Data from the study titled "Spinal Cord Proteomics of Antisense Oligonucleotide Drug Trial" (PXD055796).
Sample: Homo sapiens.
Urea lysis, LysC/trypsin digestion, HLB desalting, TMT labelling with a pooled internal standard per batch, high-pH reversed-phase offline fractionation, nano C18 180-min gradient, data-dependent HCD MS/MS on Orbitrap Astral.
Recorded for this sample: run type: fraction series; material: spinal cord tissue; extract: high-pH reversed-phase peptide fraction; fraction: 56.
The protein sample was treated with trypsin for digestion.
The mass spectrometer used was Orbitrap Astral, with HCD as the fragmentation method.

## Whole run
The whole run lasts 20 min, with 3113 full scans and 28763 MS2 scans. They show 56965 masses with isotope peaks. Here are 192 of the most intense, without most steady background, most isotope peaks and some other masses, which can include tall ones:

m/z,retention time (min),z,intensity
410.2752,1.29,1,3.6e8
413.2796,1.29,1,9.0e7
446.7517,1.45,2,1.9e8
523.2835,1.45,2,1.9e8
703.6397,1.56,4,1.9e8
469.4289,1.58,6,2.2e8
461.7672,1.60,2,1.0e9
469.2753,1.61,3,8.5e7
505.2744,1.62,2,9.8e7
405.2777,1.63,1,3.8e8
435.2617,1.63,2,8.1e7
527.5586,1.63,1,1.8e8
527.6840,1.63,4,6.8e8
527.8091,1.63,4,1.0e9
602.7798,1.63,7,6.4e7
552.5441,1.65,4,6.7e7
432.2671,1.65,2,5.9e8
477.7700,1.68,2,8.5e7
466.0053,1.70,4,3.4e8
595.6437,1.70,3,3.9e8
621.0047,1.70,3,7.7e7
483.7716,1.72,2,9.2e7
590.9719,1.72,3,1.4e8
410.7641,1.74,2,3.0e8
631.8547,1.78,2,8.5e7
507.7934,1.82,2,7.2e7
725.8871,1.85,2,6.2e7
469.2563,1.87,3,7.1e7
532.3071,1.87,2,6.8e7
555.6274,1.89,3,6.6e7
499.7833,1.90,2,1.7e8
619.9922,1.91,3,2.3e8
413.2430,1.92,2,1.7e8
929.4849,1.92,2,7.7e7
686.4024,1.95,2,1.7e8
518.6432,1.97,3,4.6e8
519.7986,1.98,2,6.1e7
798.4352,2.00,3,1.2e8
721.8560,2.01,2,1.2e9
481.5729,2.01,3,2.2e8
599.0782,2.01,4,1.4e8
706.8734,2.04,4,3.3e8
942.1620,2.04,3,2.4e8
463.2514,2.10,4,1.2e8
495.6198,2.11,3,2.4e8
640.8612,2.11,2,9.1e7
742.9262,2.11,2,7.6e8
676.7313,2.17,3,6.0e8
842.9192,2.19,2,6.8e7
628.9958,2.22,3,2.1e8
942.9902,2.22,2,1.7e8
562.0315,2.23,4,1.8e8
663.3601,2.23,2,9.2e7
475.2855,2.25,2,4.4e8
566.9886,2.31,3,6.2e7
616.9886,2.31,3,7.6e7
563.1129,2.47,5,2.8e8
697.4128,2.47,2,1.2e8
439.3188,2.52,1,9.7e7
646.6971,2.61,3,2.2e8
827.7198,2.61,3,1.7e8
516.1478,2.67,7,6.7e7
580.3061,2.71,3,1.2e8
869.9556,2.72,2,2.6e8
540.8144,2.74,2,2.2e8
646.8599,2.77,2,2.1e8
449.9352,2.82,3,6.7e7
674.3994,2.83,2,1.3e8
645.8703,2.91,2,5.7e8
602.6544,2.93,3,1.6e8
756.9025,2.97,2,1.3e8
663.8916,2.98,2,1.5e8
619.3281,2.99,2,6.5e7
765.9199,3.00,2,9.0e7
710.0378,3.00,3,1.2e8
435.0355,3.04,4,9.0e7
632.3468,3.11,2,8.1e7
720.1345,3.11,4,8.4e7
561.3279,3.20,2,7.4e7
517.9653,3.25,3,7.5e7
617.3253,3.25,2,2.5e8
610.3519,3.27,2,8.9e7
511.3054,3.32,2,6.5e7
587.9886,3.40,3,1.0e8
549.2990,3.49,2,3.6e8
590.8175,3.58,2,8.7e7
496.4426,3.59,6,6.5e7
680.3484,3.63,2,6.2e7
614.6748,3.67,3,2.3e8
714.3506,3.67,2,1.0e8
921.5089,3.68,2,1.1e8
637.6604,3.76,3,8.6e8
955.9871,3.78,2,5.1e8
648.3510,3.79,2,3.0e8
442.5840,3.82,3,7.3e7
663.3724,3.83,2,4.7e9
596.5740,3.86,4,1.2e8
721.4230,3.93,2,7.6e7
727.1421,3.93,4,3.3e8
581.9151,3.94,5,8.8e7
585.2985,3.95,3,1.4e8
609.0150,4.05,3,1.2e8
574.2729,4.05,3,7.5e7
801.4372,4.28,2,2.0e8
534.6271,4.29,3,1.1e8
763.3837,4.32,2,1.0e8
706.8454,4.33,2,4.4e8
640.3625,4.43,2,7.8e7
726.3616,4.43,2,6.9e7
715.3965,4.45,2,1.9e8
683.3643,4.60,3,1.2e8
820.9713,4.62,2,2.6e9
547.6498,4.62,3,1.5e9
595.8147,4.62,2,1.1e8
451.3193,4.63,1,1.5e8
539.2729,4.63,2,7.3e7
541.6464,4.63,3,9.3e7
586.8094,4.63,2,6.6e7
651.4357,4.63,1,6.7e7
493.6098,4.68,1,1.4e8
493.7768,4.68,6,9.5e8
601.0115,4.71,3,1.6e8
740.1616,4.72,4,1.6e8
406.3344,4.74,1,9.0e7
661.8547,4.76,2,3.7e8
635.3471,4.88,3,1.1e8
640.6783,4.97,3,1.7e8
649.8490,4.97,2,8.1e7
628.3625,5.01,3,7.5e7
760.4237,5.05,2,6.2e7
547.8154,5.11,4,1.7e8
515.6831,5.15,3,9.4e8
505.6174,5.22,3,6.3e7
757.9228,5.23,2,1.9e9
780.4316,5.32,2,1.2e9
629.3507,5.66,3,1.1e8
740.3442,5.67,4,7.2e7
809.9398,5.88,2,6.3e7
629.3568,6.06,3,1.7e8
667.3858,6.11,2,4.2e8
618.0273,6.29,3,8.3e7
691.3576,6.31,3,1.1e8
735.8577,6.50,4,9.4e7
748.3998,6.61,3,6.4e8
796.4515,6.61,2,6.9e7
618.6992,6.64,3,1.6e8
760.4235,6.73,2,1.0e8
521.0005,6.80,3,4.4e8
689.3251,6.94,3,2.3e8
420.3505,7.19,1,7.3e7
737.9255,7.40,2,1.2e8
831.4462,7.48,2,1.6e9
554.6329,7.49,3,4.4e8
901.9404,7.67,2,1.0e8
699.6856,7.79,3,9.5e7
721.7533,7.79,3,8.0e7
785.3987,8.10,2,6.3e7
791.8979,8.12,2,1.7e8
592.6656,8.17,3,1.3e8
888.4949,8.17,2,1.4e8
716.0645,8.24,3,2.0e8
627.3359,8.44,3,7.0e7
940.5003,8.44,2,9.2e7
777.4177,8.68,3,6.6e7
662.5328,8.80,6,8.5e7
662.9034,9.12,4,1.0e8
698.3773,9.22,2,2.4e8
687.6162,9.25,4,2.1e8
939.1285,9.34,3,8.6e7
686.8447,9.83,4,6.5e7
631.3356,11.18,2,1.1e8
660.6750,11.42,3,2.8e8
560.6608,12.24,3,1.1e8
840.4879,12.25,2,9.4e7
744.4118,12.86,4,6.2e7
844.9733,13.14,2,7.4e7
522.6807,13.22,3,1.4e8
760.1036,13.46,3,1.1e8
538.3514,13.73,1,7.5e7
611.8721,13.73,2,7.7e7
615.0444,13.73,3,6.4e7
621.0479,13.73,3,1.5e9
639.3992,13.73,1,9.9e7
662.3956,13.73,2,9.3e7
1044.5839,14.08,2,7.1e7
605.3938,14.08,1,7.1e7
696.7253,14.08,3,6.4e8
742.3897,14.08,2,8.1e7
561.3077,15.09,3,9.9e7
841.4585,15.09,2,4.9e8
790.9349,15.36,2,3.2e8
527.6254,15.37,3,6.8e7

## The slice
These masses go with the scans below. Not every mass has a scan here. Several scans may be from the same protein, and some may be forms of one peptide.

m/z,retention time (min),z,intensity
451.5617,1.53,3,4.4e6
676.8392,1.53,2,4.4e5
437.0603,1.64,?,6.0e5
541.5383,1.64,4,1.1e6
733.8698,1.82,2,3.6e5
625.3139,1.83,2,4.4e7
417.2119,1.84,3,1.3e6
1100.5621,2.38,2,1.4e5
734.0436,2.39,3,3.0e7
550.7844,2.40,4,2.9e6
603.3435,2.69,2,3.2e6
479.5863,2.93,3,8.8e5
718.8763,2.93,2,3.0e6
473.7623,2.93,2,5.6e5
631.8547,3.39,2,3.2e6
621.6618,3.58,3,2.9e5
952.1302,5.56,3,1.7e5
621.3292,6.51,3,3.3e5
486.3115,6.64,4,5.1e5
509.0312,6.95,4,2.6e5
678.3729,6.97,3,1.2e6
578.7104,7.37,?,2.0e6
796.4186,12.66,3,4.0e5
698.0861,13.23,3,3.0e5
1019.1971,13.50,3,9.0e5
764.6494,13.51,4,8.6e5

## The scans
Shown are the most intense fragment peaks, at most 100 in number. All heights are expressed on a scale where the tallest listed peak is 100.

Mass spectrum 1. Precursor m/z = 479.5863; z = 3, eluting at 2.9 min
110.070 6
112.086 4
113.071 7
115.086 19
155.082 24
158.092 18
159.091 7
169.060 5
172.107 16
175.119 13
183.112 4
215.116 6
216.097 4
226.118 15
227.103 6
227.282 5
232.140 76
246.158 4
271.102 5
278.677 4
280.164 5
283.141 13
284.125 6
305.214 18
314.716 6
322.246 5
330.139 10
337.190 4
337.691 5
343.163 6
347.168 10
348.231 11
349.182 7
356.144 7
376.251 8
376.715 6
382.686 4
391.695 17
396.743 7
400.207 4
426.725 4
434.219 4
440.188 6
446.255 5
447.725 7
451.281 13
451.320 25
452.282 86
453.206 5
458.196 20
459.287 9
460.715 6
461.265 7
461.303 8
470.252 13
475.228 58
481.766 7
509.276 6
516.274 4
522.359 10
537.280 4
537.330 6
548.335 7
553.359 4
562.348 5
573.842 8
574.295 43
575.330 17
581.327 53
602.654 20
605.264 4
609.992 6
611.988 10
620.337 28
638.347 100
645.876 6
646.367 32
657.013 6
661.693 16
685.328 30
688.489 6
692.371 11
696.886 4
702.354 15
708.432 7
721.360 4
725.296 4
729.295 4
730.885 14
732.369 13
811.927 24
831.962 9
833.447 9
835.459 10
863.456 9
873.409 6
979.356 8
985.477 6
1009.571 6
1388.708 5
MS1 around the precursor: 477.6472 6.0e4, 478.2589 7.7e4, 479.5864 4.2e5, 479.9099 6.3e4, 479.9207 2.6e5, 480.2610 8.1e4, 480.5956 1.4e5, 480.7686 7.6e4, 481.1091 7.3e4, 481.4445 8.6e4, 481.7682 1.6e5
Sequences that fit:
1) (tmtpro)-FEGPQVQDGR - 0.99
From: Galactosylgalactosylxylosylprotein 3-beta-glucuronosyltransferase 3 (B3GAT3, O94766)
Peak identities:
175.119	y1+
232.140	y2+
347.168	y3+
475.228	y4+
574.295	y5+
702.354	y6+
400.207	y7++
985.477	y9+
452.282	b1+
581.327	b2+
638.347	b3+
863.456	b5+
158.092	y1-NH3+
215.116	y2-NH3+
330.139	y3-NH3+
458.196	y4-NH3+
685.328	y6-NH3+
343.163	y6-NH3++
391.695	y7-NH3++
620.337	b3-H2O+
835.459	a5+
155.082	int(GP)
226.118	int(PQ)
283.141	int(GPQ)
284.125	int(EGP)
112.086	Imm-R-NH3
305.214	tag ion

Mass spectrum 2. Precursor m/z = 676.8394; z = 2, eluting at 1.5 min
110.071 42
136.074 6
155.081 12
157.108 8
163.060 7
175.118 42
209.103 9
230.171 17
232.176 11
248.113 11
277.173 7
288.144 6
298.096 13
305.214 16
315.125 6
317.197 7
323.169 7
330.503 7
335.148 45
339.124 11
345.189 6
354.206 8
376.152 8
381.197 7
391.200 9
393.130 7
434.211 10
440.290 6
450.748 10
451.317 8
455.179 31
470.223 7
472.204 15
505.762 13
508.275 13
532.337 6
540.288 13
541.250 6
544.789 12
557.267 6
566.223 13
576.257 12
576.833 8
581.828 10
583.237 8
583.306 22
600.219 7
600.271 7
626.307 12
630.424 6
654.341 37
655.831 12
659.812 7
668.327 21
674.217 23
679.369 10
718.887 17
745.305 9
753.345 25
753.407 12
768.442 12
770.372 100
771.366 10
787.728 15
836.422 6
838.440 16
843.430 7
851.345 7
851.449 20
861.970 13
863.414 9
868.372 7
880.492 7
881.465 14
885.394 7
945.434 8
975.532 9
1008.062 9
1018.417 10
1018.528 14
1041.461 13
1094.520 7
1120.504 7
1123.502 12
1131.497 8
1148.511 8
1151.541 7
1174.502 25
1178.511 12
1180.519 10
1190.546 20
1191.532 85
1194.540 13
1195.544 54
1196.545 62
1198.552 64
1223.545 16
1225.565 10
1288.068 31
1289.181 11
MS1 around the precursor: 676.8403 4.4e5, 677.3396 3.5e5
Sequences that fit:
1) (tmtpro)-YDAVQHC(cam)R - 0.99
From: Choline-phosphate cytidylyltransferase A (PCYT1A, P49585)
Peak identities:
175.118	y1+
335.148	y2+
472.204	y3+
600.271	y4+
770.372	y6+
885.394	y7+
583.306	b2+
654.341	b3+
753.407	b4+
881.465	b5+
1018.528	b6+
157.108	y1-H2O+
455.179	y3-NH3+
583.237	y4-NH3+
753.345	y6-NH3+
868.372	y7-NH3+
440.290	a1+
668.327	prec-NH3++
110.071	Imm-H
136.074	Imm-Y
305.214	tag ion

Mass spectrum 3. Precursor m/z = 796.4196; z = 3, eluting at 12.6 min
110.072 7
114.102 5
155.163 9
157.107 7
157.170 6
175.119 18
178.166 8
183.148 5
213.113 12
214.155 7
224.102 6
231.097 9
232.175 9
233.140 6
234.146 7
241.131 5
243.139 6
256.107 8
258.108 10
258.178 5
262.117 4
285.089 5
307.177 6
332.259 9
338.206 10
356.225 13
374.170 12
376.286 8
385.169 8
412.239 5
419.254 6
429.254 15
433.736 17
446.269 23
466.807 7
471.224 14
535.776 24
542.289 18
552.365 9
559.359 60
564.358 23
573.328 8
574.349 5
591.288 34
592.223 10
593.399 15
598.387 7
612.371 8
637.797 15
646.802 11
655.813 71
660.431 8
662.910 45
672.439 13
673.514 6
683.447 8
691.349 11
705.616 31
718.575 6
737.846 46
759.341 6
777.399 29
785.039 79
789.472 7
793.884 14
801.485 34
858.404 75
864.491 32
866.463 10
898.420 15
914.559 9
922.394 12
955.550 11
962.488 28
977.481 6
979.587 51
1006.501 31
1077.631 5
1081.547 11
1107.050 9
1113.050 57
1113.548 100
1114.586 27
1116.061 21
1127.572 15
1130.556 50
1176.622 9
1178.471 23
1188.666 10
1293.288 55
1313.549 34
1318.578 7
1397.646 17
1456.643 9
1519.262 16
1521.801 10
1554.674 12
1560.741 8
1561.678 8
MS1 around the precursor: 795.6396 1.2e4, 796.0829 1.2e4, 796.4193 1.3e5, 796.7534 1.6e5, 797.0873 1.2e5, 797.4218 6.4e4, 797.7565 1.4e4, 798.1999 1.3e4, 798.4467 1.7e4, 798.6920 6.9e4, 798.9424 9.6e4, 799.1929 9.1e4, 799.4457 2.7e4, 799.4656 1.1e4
Sequences that fit:
1) (tmtpro)-REFEGEEEYLEILGITR - 0.99
From: Limbic system-associated membrane protein (LSAMP, Q13449)
Peak identities:
175.119	y1+
446.269	y4+
559.359	y5+
672.439	y6+
801.485	y7+
914.559	y8+
1077.631	y9+
1521.801	y13+
866.463	b4+
433.736	b4++
591.288	b7++
655.813	b8++
793.884	b10++
858.404	b11++
1107.050	b16++
157.107	y1-H2O+
429.254	y4-NH3+
1188.666	y10-H2O+
573.328	b2-NH3+
646.802	b8-H2O++
1456.643	b9-NH3+
962.488	b13-H2O++

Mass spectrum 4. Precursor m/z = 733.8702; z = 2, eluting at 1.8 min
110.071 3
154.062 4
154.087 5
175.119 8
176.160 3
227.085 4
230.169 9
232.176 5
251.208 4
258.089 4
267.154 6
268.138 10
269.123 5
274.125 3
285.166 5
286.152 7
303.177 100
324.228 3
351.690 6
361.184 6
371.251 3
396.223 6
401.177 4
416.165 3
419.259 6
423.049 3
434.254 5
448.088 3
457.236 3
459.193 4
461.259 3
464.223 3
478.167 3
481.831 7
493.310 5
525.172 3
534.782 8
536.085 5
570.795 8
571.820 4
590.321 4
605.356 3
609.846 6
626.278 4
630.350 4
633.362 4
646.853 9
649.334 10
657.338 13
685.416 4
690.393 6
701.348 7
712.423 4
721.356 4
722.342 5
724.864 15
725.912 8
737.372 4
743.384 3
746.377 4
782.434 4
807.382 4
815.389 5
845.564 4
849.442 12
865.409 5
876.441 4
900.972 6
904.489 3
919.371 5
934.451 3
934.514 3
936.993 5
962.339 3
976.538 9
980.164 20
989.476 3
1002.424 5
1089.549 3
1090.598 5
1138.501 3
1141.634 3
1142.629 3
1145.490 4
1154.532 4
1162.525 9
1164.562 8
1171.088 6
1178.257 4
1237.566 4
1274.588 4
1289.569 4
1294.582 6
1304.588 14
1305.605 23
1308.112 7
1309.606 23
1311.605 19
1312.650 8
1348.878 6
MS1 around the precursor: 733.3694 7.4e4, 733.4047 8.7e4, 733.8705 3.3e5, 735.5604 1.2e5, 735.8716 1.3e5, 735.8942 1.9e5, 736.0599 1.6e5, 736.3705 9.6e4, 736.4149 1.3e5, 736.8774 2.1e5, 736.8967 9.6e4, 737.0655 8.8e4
Sequences that fit:
1) (tmtpro)-NGNMAGISDQR - 0.95
From: Heparin cofactor 2 (SERPIND1, P05546)
Peak identities:
175.119	y1+
303.177	y2+
746.377	y7+
419.259	b1+
590.321	b3+
721.356	b4+
1164.562	b9+
285.166	y2-H2O+
286.152	y2-NH3+
401.177	y3-NH3+
657.338	y6-H2O+
724.864	prec-H2O++

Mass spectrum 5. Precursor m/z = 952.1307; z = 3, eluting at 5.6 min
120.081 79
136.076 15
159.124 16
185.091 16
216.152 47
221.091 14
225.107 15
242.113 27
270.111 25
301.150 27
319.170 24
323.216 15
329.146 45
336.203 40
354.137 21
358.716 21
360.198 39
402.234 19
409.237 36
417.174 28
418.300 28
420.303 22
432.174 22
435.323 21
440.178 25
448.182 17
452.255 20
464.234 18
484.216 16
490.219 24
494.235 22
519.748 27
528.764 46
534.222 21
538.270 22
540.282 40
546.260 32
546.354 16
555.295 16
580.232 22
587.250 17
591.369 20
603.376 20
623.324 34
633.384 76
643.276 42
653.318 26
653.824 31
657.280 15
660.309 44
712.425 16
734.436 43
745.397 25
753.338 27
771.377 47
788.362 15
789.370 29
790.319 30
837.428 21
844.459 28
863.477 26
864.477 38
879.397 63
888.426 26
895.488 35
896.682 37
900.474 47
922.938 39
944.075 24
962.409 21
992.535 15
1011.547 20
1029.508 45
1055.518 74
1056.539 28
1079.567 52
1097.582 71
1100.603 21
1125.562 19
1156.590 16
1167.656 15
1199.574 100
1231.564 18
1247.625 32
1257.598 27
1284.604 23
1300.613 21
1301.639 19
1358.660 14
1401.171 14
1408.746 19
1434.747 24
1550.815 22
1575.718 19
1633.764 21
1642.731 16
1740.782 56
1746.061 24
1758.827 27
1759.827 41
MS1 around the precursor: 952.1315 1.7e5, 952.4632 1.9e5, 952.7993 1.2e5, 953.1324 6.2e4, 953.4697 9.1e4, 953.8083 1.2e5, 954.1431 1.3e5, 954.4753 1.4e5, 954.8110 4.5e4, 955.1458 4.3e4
Sequences that fit:
1) (tmtpro)-LQSTEFSPSGSETGSPGLQNGEGQR - 0.99
From: Dematin (DMTN, Q08495)
Peak identities:
360.198	y3+
546.260	y5+
660.309	y6+
788.362	y7+
1055.518	y10+
1199.574	y12+
1300.613	y13+
879.397	y18++
418.300	b1+
546.354	b2+
633.384	b3+
734.436	b4+
863.477	b5+
1097.582	b7+
643.276	y6-NH3+
519.748	y10-NH3++
1642.731	y17-H2O+
1740.782	y18-NH3+
992.535	b6-H2O+
1079.567	b7-H2O+
242.113	int(PSG)
329.146	int(SPSG)
120.081	Imm-F

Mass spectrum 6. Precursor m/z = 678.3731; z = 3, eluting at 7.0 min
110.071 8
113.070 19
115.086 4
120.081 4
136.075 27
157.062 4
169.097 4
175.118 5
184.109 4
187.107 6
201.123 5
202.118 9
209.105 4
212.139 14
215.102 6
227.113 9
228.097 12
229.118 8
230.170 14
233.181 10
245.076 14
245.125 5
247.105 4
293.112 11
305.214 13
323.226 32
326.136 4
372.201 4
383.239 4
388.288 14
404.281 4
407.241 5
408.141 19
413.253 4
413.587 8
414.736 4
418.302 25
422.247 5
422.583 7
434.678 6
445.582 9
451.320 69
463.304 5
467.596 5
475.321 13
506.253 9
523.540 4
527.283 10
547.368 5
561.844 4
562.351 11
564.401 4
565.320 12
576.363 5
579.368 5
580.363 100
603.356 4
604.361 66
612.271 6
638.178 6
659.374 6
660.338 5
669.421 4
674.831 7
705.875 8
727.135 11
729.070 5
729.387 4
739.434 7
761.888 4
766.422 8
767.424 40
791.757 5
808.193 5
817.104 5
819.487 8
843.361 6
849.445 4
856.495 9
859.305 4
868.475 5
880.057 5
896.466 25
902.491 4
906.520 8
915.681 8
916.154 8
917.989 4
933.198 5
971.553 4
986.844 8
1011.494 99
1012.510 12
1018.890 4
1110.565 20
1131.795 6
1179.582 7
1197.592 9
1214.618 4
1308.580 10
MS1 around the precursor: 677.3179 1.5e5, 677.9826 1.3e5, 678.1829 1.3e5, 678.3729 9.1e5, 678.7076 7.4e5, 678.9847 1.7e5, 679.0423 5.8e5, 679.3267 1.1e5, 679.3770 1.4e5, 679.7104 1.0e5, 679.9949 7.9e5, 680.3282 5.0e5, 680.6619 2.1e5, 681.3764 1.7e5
Sequences that fit:
1) (tmtpro)-LGEYEDVSRVEK(tmtpro) at M+1 - 0.90
From: Tubulin-folding cofactor B (TBCB, Q99426)
Peak identities:
451.320	y1+
580.363	y2+
418.302	b1+
475.321	b2+
604.361	b3+
767.424	b4+
896.466	b5+
1011.494	b6+
1110.565	b7+
1197.592	b8+
562.351	y2-H2O+
705.875	y9-H2O++
1179.582	b8-H2O+
576.363	a3+
739.434	a4+
868.475	a5+
169.097	int(VS-H2O)
187.107	int(VS)
201.123	int(VE-CO)
215.102	int(DV)
229.118	int(VE)
245.076	int(ED)
293.112	int(EY)
408.141	int(YED)
136.075	Imm-Y
305.214	tag ion

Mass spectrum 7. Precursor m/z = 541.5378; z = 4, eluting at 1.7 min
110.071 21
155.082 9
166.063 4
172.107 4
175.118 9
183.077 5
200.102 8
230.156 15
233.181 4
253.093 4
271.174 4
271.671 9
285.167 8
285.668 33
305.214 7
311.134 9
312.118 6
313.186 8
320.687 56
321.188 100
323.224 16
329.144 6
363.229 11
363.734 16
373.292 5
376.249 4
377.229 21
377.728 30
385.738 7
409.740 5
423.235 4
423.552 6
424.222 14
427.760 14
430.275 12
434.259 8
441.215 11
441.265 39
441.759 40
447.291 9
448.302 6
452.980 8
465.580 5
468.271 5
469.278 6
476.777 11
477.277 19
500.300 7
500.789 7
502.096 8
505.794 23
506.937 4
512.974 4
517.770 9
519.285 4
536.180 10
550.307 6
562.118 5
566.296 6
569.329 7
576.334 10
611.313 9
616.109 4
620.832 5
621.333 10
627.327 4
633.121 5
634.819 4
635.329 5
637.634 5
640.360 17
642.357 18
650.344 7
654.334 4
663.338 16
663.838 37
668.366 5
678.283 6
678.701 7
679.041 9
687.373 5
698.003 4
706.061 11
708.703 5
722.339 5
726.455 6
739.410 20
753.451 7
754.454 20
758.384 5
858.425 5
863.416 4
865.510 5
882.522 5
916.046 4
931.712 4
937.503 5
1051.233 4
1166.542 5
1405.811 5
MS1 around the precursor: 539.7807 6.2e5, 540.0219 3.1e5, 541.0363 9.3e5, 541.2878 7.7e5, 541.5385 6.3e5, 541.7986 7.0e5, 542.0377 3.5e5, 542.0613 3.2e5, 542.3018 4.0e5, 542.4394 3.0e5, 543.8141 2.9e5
Sequences that fit:
1) (tmtpro)-AAEAC(cam)ARPHGPPPDLAAR at M+2 - 0.90
From: UDP-N-acetylhexosamine pyrophosphorylase-like protein 1 (UAP1L1, Q3KQV9)
Peak identities:
175.118	y1+
430.275	y4+
642.357	y6+
739.410	y7+
376.249	b1+
447.291	b2+
576.334	b3+
517.770	b7++
566.296	b8++
634.819	b9++
423.552	b9+++
663.338	b10++
654.334	b10-H2O++
110.071	Imm-H
305.214	tag ion
663.838	b10++ iso1

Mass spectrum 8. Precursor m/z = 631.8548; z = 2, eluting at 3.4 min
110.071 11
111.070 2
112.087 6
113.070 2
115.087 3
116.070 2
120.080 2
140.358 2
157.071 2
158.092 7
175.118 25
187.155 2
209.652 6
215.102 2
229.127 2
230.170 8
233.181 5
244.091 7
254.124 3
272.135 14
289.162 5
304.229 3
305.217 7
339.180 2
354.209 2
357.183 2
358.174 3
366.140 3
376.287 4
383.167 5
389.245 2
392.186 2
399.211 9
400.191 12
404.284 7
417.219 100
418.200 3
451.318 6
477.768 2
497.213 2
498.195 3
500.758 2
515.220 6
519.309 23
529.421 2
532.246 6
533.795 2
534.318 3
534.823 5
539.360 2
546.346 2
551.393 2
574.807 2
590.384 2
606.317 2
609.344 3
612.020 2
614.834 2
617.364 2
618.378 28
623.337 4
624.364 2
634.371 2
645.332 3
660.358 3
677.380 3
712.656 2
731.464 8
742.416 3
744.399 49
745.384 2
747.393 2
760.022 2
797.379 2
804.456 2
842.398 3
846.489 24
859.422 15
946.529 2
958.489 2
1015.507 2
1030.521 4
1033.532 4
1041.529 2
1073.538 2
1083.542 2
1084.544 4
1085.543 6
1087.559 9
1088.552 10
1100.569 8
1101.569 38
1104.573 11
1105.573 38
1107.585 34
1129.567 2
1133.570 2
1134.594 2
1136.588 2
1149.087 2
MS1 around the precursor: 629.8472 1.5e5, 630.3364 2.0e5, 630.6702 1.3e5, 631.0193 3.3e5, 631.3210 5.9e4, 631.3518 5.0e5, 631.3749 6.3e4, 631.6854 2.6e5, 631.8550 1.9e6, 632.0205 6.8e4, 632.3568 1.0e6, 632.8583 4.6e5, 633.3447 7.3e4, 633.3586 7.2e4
Sequences that fit:
1) (tmtpro)-VDVLDNQR - 0.50
2) (tmtpro)-VVDLDNQR - 0.20
3) none of these - 0.30
Peak identities for the first candidate:
175.118	y1+
417.219	y3+
532.246	y4+
645.332	y5+
744.399	y6+
859.422	y7+
404.284	b1+
519.309	b2+
618.378	b3+
731.464	b4+
846.489	b5+
158.092	y1-NH3+
399.211	y3-H2O+
400.191	y3-NH3+
515.220	y4-NH3+
842.398	y7-NH3+
376.287	a1+
590.384	a3+
623.337	prec-NH3++
215.102	int(DV)
112.087	Imm-R-NH3

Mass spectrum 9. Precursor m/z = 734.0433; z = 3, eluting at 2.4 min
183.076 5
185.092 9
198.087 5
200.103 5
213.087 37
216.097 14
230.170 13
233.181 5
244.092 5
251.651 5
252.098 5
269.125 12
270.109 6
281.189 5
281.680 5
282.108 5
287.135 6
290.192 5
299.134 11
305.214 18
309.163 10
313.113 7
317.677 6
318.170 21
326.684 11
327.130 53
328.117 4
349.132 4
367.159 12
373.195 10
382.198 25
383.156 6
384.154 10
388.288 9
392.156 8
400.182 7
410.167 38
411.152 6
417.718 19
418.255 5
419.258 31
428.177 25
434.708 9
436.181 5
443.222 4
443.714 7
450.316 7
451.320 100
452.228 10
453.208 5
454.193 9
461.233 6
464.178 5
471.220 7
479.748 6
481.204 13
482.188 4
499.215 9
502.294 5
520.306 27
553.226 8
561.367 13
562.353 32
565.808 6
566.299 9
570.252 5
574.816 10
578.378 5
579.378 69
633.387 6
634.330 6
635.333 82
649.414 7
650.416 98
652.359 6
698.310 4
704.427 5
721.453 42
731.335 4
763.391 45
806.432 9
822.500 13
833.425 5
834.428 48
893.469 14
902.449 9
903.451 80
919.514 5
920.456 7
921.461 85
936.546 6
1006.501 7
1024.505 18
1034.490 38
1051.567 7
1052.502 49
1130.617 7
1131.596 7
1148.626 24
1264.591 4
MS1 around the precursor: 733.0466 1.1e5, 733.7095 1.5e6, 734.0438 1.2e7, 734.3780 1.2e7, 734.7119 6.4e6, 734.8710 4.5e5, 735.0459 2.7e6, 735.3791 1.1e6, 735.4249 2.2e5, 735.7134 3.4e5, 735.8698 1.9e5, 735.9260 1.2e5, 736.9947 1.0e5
Sequences that fit:
1) (tmtpro)-NTDQASMPDNTAAQK(tmtpro) - 0.99
From: Myosin-11 (MYH11, P35749) (or a close relative)
Peak identities:
451.320	y1+
579.378	y2+
290.192	y2++
650.416	y3+
721.453	y4+
822.500	y5+
936.546	y6+
1051.567	y7+
1148.626	y8+
574.816	y8++
419.258	b1+
520.306	b2+
635.333	b3+
763.391	b4+
834.428	b5+
921.461	b6+
1052.502	b7+
1264.591	b9+
561.367	y2-H2O+
562.353	y2-NH3+
281.680	y2-NH3++
633.387	y3-NH3+
704.427	y4-NH3+
919.514	y6-NH3+
1130.617	y8-H2O+
1131.596	y8-NH3+
565.808	y8-H2O++
566.299	y8-NH3++
502.294	b2-H2O+
903.451	b6-H2O+
1034.490	b7-H2O+
806.432	a5+
893.469	a6+
1024.505	a7+
185.092	int(PD-CO)
198.087	int(NT-H2O)
200.103	int(QA)
213.087	int(PD)
216.097	int(NT)
244.092	int(DQ)
269.125	int(QAS-H2O)
287.135	int(QAS)
327.130	int(PDN)
428.177	int(PDNT)
499.215	int(PDNTA)
570.252	int(PDNTAA)
305.214	tag ion

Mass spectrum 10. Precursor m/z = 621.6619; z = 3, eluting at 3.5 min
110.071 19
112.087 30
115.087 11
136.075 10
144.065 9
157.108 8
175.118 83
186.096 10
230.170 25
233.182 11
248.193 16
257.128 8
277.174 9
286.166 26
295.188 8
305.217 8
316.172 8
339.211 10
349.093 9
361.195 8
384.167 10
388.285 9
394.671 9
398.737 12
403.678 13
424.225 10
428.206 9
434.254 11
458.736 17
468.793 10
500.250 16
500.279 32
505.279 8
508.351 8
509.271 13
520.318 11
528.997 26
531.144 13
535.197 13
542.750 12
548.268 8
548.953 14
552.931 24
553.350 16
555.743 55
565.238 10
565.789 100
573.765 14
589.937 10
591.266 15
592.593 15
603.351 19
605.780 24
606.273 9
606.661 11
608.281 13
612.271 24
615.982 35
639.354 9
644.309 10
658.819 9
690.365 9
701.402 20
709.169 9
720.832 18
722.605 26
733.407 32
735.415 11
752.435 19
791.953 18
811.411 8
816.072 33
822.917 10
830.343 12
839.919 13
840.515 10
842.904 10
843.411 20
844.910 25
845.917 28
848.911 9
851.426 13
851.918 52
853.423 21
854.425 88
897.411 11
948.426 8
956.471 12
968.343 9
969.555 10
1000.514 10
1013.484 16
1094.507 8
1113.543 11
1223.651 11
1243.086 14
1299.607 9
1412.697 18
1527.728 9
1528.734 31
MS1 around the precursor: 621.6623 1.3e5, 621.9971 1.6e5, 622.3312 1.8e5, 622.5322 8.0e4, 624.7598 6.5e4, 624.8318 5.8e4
Sequences that fit:
1) (tmtpro)-ELADNSC(cam)LRPIDR - 0.99
From: Ubiquitin carboxyl-terminal hydrolase 40 (USP40, Q9NVE5)
Peak identities:
175.118	y1+
500.279	y4+
565.789	y9++
658.819	y11++
434.254	b1+
733.407	b4+
1094.507	b7+
157.108	y1-H2O+
639.354	y5-NH3+
752.435	y6-NH3+
500.250	y8-NH3++
1113.543	y9-NH3+
1299.607	y11-NH3+
1412.697	y12-NH3+
615.982	prec-NH3+++
112.087	Imm-R-NH3

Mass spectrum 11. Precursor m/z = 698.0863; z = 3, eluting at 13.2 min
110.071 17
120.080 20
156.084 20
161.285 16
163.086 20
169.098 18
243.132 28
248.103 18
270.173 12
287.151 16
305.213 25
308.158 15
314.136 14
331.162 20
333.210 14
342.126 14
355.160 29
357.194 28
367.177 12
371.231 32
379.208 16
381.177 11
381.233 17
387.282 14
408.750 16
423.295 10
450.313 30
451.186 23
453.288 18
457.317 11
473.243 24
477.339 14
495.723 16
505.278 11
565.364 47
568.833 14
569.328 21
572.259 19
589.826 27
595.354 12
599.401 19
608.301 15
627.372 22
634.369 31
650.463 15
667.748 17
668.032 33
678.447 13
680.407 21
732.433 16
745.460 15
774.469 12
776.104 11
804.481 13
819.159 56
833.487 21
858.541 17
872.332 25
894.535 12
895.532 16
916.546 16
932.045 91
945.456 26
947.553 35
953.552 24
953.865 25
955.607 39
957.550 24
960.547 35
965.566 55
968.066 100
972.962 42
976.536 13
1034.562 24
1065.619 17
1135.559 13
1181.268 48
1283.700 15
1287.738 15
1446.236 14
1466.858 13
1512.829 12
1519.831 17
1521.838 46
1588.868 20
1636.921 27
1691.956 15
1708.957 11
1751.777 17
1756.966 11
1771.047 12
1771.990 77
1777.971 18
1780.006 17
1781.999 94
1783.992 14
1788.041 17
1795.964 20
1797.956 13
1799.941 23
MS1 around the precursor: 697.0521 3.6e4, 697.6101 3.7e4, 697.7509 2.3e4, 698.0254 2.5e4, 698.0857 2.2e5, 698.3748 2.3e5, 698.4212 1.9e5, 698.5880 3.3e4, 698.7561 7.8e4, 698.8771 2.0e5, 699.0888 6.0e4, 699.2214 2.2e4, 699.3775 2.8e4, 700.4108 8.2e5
Sequences that fit:
1) (tmtpro)-LSEVTFRPLFFK(tmtpro) - 0.90
From: HEAT repeat-containing protein 1 (HEATR1, Q9H583)
Peak identities:
745.460	y3+
858.541	y4+
955.607	y5+
680.407	y8++
634.369	b3+
569.328	b7++
477.339	a2+
120.080	Imm-F
305.213	tag ion

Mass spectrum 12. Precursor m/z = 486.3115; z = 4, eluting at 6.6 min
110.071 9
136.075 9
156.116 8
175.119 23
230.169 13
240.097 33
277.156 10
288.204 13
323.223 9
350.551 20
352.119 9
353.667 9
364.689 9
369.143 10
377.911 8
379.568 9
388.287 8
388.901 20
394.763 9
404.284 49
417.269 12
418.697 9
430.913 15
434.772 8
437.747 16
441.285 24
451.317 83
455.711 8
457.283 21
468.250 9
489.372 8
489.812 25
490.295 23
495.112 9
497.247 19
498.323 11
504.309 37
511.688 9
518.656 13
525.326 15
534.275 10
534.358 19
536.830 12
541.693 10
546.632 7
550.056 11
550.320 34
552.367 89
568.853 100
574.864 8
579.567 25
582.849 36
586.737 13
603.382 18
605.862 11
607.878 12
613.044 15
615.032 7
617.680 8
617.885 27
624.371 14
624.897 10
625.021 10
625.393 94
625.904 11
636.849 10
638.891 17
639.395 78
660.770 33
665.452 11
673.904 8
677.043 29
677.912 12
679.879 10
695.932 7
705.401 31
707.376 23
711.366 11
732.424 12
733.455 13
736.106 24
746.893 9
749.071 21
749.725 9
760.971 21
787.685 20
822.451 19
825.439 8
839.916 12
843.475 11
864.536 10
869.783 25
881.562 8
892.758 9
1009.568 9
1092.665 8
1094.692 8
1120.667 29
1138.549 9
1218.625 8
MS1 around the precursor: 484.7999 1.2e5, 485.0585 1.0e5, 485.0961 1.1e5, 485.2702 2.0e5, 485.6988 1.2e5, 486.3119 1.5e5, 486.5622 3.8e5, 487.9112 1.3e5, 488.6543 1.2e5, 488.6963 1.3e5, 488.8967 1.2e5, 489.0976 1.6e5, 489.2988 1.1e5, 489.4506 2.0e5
Sequences that fit:
1) (tmtpro)-VLAHRPWLITK(tmtpro) - 0.99
From: Sestrin-1 (SESN1, Q9Y6P5)
Peak identities:
451.317	y1+
552.367	y2+
665.452	y3+
677.912	y8++
404.284	b1+
881.562	b5+
441.285	b5++
489.812	b6++
582.849	b7++
388.901	b7+++
639.395	b8++
695.932	b9++
534.358	y2-H2O+
760.971	y10-H2O++
864.536	b5-NH3+
489.372	a2+
110.071	Imm-H

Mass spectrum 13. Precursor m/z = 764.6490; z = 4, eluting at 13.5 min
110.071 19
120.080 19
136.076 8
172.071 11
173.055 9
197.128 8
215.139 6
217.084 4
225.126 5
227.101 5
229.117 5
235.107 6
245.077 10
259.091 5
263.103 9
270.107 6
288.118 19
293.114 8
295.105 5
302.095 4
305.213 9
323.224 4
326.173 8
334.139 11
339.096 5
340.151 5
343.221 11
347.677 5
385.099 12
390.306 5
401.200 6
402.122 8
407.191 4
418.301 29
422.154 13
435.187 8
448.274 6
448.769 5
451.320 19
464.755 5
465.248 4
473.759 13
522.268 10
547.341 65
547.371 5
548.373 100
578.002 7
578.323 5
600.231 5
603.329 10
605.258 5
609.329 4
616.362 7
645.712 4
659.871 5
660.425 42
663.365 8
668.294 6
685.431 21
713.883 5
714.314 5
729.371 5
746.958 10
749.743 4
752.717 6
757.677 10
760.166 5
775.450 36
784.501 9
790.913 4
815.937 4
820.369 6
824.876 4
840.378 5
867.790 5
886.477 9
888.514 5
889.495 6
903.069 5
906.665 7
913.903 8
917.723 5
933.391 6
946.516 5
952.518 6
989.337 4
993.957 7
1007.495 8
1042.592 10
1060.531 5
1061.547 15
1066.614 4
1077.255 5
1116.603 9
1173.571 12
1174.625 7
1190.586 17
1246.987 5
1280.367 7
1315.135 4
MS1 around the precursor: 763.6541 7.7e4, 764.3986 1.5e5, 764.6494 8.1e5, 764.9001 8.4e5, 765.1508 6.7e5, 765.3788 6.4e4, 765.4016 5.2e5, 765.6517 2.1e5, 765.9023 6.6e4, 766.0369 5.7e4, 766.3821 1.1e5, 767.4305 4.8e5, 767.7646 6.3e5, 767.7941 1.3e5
Sequences that fit:
1) (tmtpro)-IEIDNGDELTADFLYEEVHPK(tmtpro) - 0.99
From: Twinfilin-1 (TWF1, Q12792)
Peak identities:
451.320	y1+
548.373	y2+
685.431	y3+
343.221	y3++
784.501	y4+
1042.592	y6+
603.329	y7++
659.871	y8++
790.913	y10++
418.301	b1+
547.341	b2+
660.425	b3+
775.450	b4+
889.495	b5+
946.516	b6+
1061.547	b7+
1190.586	b8+
448.274	y5-H2O++
1173.571	b8-NH3+
390.306	a1+
172.071	int(NG)
173.055	int(GD)
197.128	int(LT-H2O)
215.139	int(LT)
217.084	int(DE-CO)
229.117	int(ID)
235.107	int(DF-CO)
245.077	int(DE)
259.091	int(EE)
263.103	int(DF)
270.107	int(TAD-H2O)
288.118	int(TAD)
293.114	int(YE)
334.139	int(ADF)
401.200	int(LTAD)
422.154	int(YEE)
435.187	int(TADF)
110.071	Imm-H
120.080	Imm-F
136.076	Imm-Y
305.213	tag ion

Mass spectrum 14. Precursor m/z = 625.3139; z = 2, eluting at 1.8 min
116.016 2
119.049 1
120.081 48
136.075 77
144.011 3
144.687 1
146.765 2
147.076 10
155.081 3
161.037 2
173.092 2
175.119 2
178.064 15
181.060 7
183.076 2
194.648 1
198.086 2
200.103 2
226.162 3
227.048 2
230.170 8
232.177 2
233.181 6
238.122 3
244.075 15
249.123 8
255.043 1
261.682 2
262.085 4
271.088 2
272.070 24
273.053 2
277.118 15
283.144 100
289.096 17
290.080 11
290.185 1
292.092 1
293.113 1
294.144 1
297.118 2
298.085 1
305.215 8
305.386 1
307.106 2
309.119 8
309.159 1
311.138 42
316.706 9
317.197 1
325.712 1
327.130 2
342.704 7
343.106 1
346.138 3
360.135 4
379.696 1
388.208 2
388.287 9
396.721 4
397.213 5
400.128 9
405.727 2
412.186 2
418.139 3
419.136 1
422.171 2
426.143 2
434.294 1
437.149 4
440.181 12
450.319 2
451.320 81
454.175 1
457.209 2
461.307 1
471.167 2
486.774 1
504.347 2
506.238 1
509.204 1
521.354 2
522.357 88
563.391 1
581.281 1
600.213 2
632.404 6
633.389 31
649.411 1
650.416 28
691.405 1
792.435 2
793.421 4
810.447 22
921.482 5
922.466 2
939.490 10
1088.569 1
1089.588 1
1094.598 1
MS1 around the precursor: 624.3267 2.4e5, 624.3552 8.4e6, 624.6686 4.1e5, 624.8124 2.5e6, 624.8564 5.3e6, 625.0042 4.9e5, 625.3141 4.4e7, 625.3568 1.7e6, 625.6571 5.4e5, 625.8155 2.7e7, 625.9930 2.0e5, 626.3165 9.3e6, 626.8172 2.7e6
Sequences that fit:
1) YFEC(cam)QAK(tmtpro) - 0.98
From: Tubulin-folding cofactor B (TBCB, Q99426)
Peak identities:
451.320	y1+
522.357	y2+
650.416	y3+
810.447	y4+
405.727	y4++
939.490	y5+
311.138	b2+
440.181	b3+
600.213	b4+
434.294	y1-NH3+
504.347	y2-H2O+
632.404	y3-H2O+
633.389	y3-NH3+
792.435	y4-H2O+
793.421	y4-NH3+
397.213	y4-NH3++
921.482	y5-H2O+
922.466	y5-NH3+
422.171	b3-H2O+
283.144	a2+
412.186	a3+
200.103	int(QA)
249.123	int(FE-CO)
262.085	int(EC(cam)-CO)
272.070	int(EC(cam)-H2O)
277.118	int(FE)
289.096	int(C(cam)Q)
290.080	int(EC(cam))
360.135	int(C(cam)QA)
400.128	int(EC(cam)Q-H2O)
418.139	int(EC(cam)Q)
419.136	int(FEC(cam)-H2O)
437.149	int(FEC(cam))
120.081	Imm-F
136.075	Imm-Y
305.215	tag ion

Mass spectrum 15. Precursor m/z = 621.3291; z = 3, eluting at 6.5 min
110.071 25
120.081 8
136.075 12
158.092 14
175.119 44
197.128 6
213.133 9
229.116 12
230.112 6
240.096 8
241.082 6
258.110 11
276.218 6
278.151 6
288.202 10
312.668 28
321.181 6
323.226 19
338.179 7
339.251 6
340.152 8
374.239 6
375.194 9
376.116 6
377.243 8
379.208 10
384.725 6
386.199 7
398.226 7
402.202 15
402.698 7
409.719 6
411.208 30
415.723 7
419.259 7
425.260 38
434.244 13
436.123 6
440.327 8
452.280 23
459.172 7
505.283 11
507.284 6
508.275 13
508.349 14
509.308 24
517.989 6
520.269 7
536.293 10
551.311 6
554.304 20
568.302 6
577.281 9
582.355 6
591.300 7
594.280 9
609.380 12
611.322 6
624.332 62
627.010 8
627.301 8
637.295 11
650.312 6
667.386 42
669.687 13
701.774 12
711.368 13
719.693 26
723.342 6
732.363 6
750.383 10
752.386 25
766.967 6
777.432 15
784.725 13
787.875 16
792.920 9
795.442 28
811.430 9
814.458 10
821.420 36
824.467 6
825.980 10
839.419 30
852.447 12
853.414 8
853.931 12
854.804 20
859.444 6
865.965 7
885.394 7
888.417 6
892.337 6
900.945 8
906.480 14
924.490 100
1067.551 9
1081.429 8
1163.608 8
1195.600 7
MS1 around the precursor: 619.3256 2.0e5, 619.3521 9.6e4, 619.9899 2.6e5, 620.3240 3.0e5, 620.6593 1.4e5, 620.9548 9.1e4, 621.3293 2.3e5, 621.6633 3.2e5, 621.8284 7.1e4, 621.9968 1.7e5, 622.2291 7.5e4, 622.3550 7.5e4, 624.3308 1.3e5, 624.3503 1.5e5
Sequences that fit:
1) (tmtpro)-FGDQSVEQIEHLR - 0.99
From: TBC1 domain family member 8 (TBC1D8, O95759)
Peak identities:
175.119	y1+
288.202	y2+
425.260	y3+
213.133	y3++
554.304	y4+
667.386	y5+
795.442	y6+
398.226	y6++
924.490	y7+
452.280	b1+
509.308	b2+
624.332	b3+
752.386	b4+
839.419	b5+
1195.600	b8+
158.092	y1-NH3+
536.293	y4-H2O+
777.432	y6-H2O+
906.480	y7-H2O+
611.322	y10-NH3++
821.420	b5-H2O+
811.430	a5+
229.116	int(VE)
230.112	int(EQ-CO)
240.096	int(EQ-H2O)
258.110	int(EQ)
110.071	Imm-H
120.081	Imm-F

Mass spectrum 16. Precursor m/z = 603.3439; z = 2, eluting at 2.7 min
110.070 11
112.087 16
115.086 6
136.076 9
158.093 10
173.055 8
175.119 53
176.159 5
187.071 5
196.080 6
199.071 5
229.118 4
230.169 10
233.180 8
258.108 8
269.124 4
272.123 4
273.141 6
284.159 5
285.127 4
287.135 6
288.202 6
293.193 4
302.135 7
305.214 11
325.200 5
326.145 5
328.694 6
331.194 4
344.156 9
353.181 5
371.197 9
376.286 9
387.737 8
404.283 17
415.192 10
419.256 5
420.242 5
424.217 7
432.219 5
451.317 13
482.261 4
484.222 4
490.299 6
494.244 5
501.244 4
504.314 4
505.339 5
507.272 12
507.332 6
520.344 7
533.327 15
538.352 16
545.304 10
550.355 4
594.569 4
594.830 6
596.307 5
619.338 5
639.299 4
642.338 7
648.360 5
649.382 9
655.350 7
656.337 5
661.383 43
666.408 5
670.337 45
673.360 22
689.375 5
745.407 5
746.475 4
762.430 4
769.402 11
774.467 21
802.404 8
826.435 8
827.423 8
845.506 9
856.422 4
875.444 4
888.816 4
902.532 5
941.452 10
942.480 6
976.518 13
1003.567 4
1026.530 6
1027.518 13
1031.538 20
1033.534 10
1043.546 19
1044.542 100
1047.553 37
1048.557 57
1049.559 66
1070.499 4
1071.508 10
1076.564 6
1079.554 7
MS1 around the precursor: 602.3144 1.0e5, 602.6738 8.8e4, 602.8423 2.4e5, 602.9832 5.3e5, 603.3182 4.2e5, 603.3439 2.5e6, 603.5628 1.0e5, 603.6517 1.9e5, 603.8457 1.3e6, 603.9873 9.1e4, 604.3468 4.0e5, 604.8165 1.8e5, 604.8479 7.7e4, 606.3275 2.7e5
Sequences that fit:
1) (tmtpro)-VEQLAGER - 0.99
From: UDP-N-acetylhexosamine pyrophosphorylase-like protein 1 (UAP1L1, Q3KQV9)
Peak identities:
175.119	y1+
432.219	y4+
545.304	y5+
673.360	y6+
802.404	y7+
404.283	b1+
533.327	b2+
661.383	b3+
774.467	b4+
845.506	b5+
902.532	b6+
158.093	y1-NH3+
287.135	y2-NH3+
344.156	y3-NH3+
415.192	y4-NH3+
655.350	y6-H2O+
656.337	y6-NH3+
376.286	a1+
746.475	a4+
594.830	prec-NH3++
258.108	int(AGE)
112.087	Imm-R-NH3
305.214	tag ion

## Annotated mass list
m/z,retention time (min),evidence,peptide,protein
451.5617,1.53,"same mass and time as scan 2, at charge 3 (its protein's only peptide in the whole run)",(tmtpro)-YDAVQHC(cam)R,PCYT1A (rests on one peptide)
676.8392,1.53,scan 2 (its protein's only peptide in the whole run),(tmtpro)-YDAVQHC(cam)R,PCYT1A (rests on one peptide)
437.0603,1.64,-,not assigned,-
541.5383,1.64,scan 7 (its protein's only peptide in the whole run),(tmtpro)-AAEAC(cam)ARPHGPPPDLAAR at M+2,UAP1L1 (rests on one peptide)
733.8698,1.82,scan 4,(tmtpro)-NGNMAGISDQR,SERPIND1
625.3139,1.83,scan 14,YFEC(cam)QAK(tmtpro),TBCB
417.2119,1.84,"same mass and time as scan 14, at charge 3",YFEC(cam)QAK(tmtpro),TBCB
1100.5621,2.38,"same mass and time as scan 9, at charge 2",(tmtpro)-NTDQASMPDNTAAQK(tmtpro),MYH11 (or a close relative)
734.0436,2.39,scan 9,(tmtpro)-NTDQASMPDNTAAQK(tmtpro),MYH11 (or a close relative)
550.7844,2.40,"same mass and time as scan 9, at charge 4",(tmtpro)-NTDQASMPDNTAAQK(tmtpro),MYH11 (or a close relative)
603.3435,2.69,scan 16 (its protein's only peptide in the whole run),(tmtpro)-VEQLAGER,UAP1L1 (rests on one peptide)
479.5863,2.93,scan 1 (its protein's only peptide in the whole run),(tmtpro)-FEGPQVQDGR,B3GAT3 (rests on one peptide)
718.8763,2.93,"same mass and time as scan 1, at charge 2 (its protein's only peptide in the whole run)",(tmtpro)-FEGPQVQDGR,B3GAT3 (rests on one peptide)
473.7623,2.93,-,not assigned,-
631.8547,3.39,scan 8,(tmtpro)-VDVLDNQR (only a guess),-
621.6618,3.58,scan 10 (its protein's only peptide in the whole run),(tmtpro)-ELADNSC(cam)LRPIDR,USP40 (rests on one peptide)
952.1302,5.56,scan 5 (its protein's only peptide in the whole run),(tmtpro)-LQSTEFSPSGSETGSPGLQNGEGQR,DMTN (rests on one peptide)
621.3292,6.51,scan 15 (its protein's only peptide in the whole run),(tmtpro)-FGDQSVEQIEHLR,TBC1D8 (rests on one peptide)
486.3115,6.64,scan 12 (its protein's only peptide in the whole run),(tmtpro)-VLAHRPWLITK(tmtpro),SESN1 (rests on one peptide)
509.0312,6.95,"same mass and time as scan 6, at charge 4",(tmtpro)-LGEYEDVSRVEK(tmtpro) at M+1,TBCB
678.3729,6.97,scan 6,(tmtpro)-LGEYEDVSRVEK(tmtpro) at M+1,TBCB
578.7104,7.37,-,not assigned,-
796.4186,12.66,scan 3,(tmtpro)-REFEGEEEYLEILGITR,LSAMP
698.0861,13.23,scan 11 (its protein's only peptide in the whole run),(tmtpro)-LSEVTFRPLFFK(tmtpro),HEATR1 (rests on one peptide)
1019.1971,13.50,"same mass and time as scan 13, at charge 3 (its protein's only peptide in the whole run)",(tmtpro)-IEIDNGDELTADFLYEEVHPK(tmtpro),TWF1 (rests on one peptide)
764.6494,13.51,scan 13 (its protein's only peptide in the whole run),(tmtpro)-IEIDNGDELTADFLYEEVHPK(tmtpro),TWF1 (rests on one peptide)

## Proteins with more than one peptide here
- Scans 6 and 14: 2 peptides of Tubulin-folding cofactor B (TBCB, Q99426). These scans cover residues 95-106 and 213-219 of its 244 residues.
- Scans 7 and 16: 2 peptides of UDP-N-acetylhexosamine pyrophosphorylase-like protein 1 (UAP1L1, Q3KQV9). These scans cover residues 53-70 and 149-156 of its 507 residues.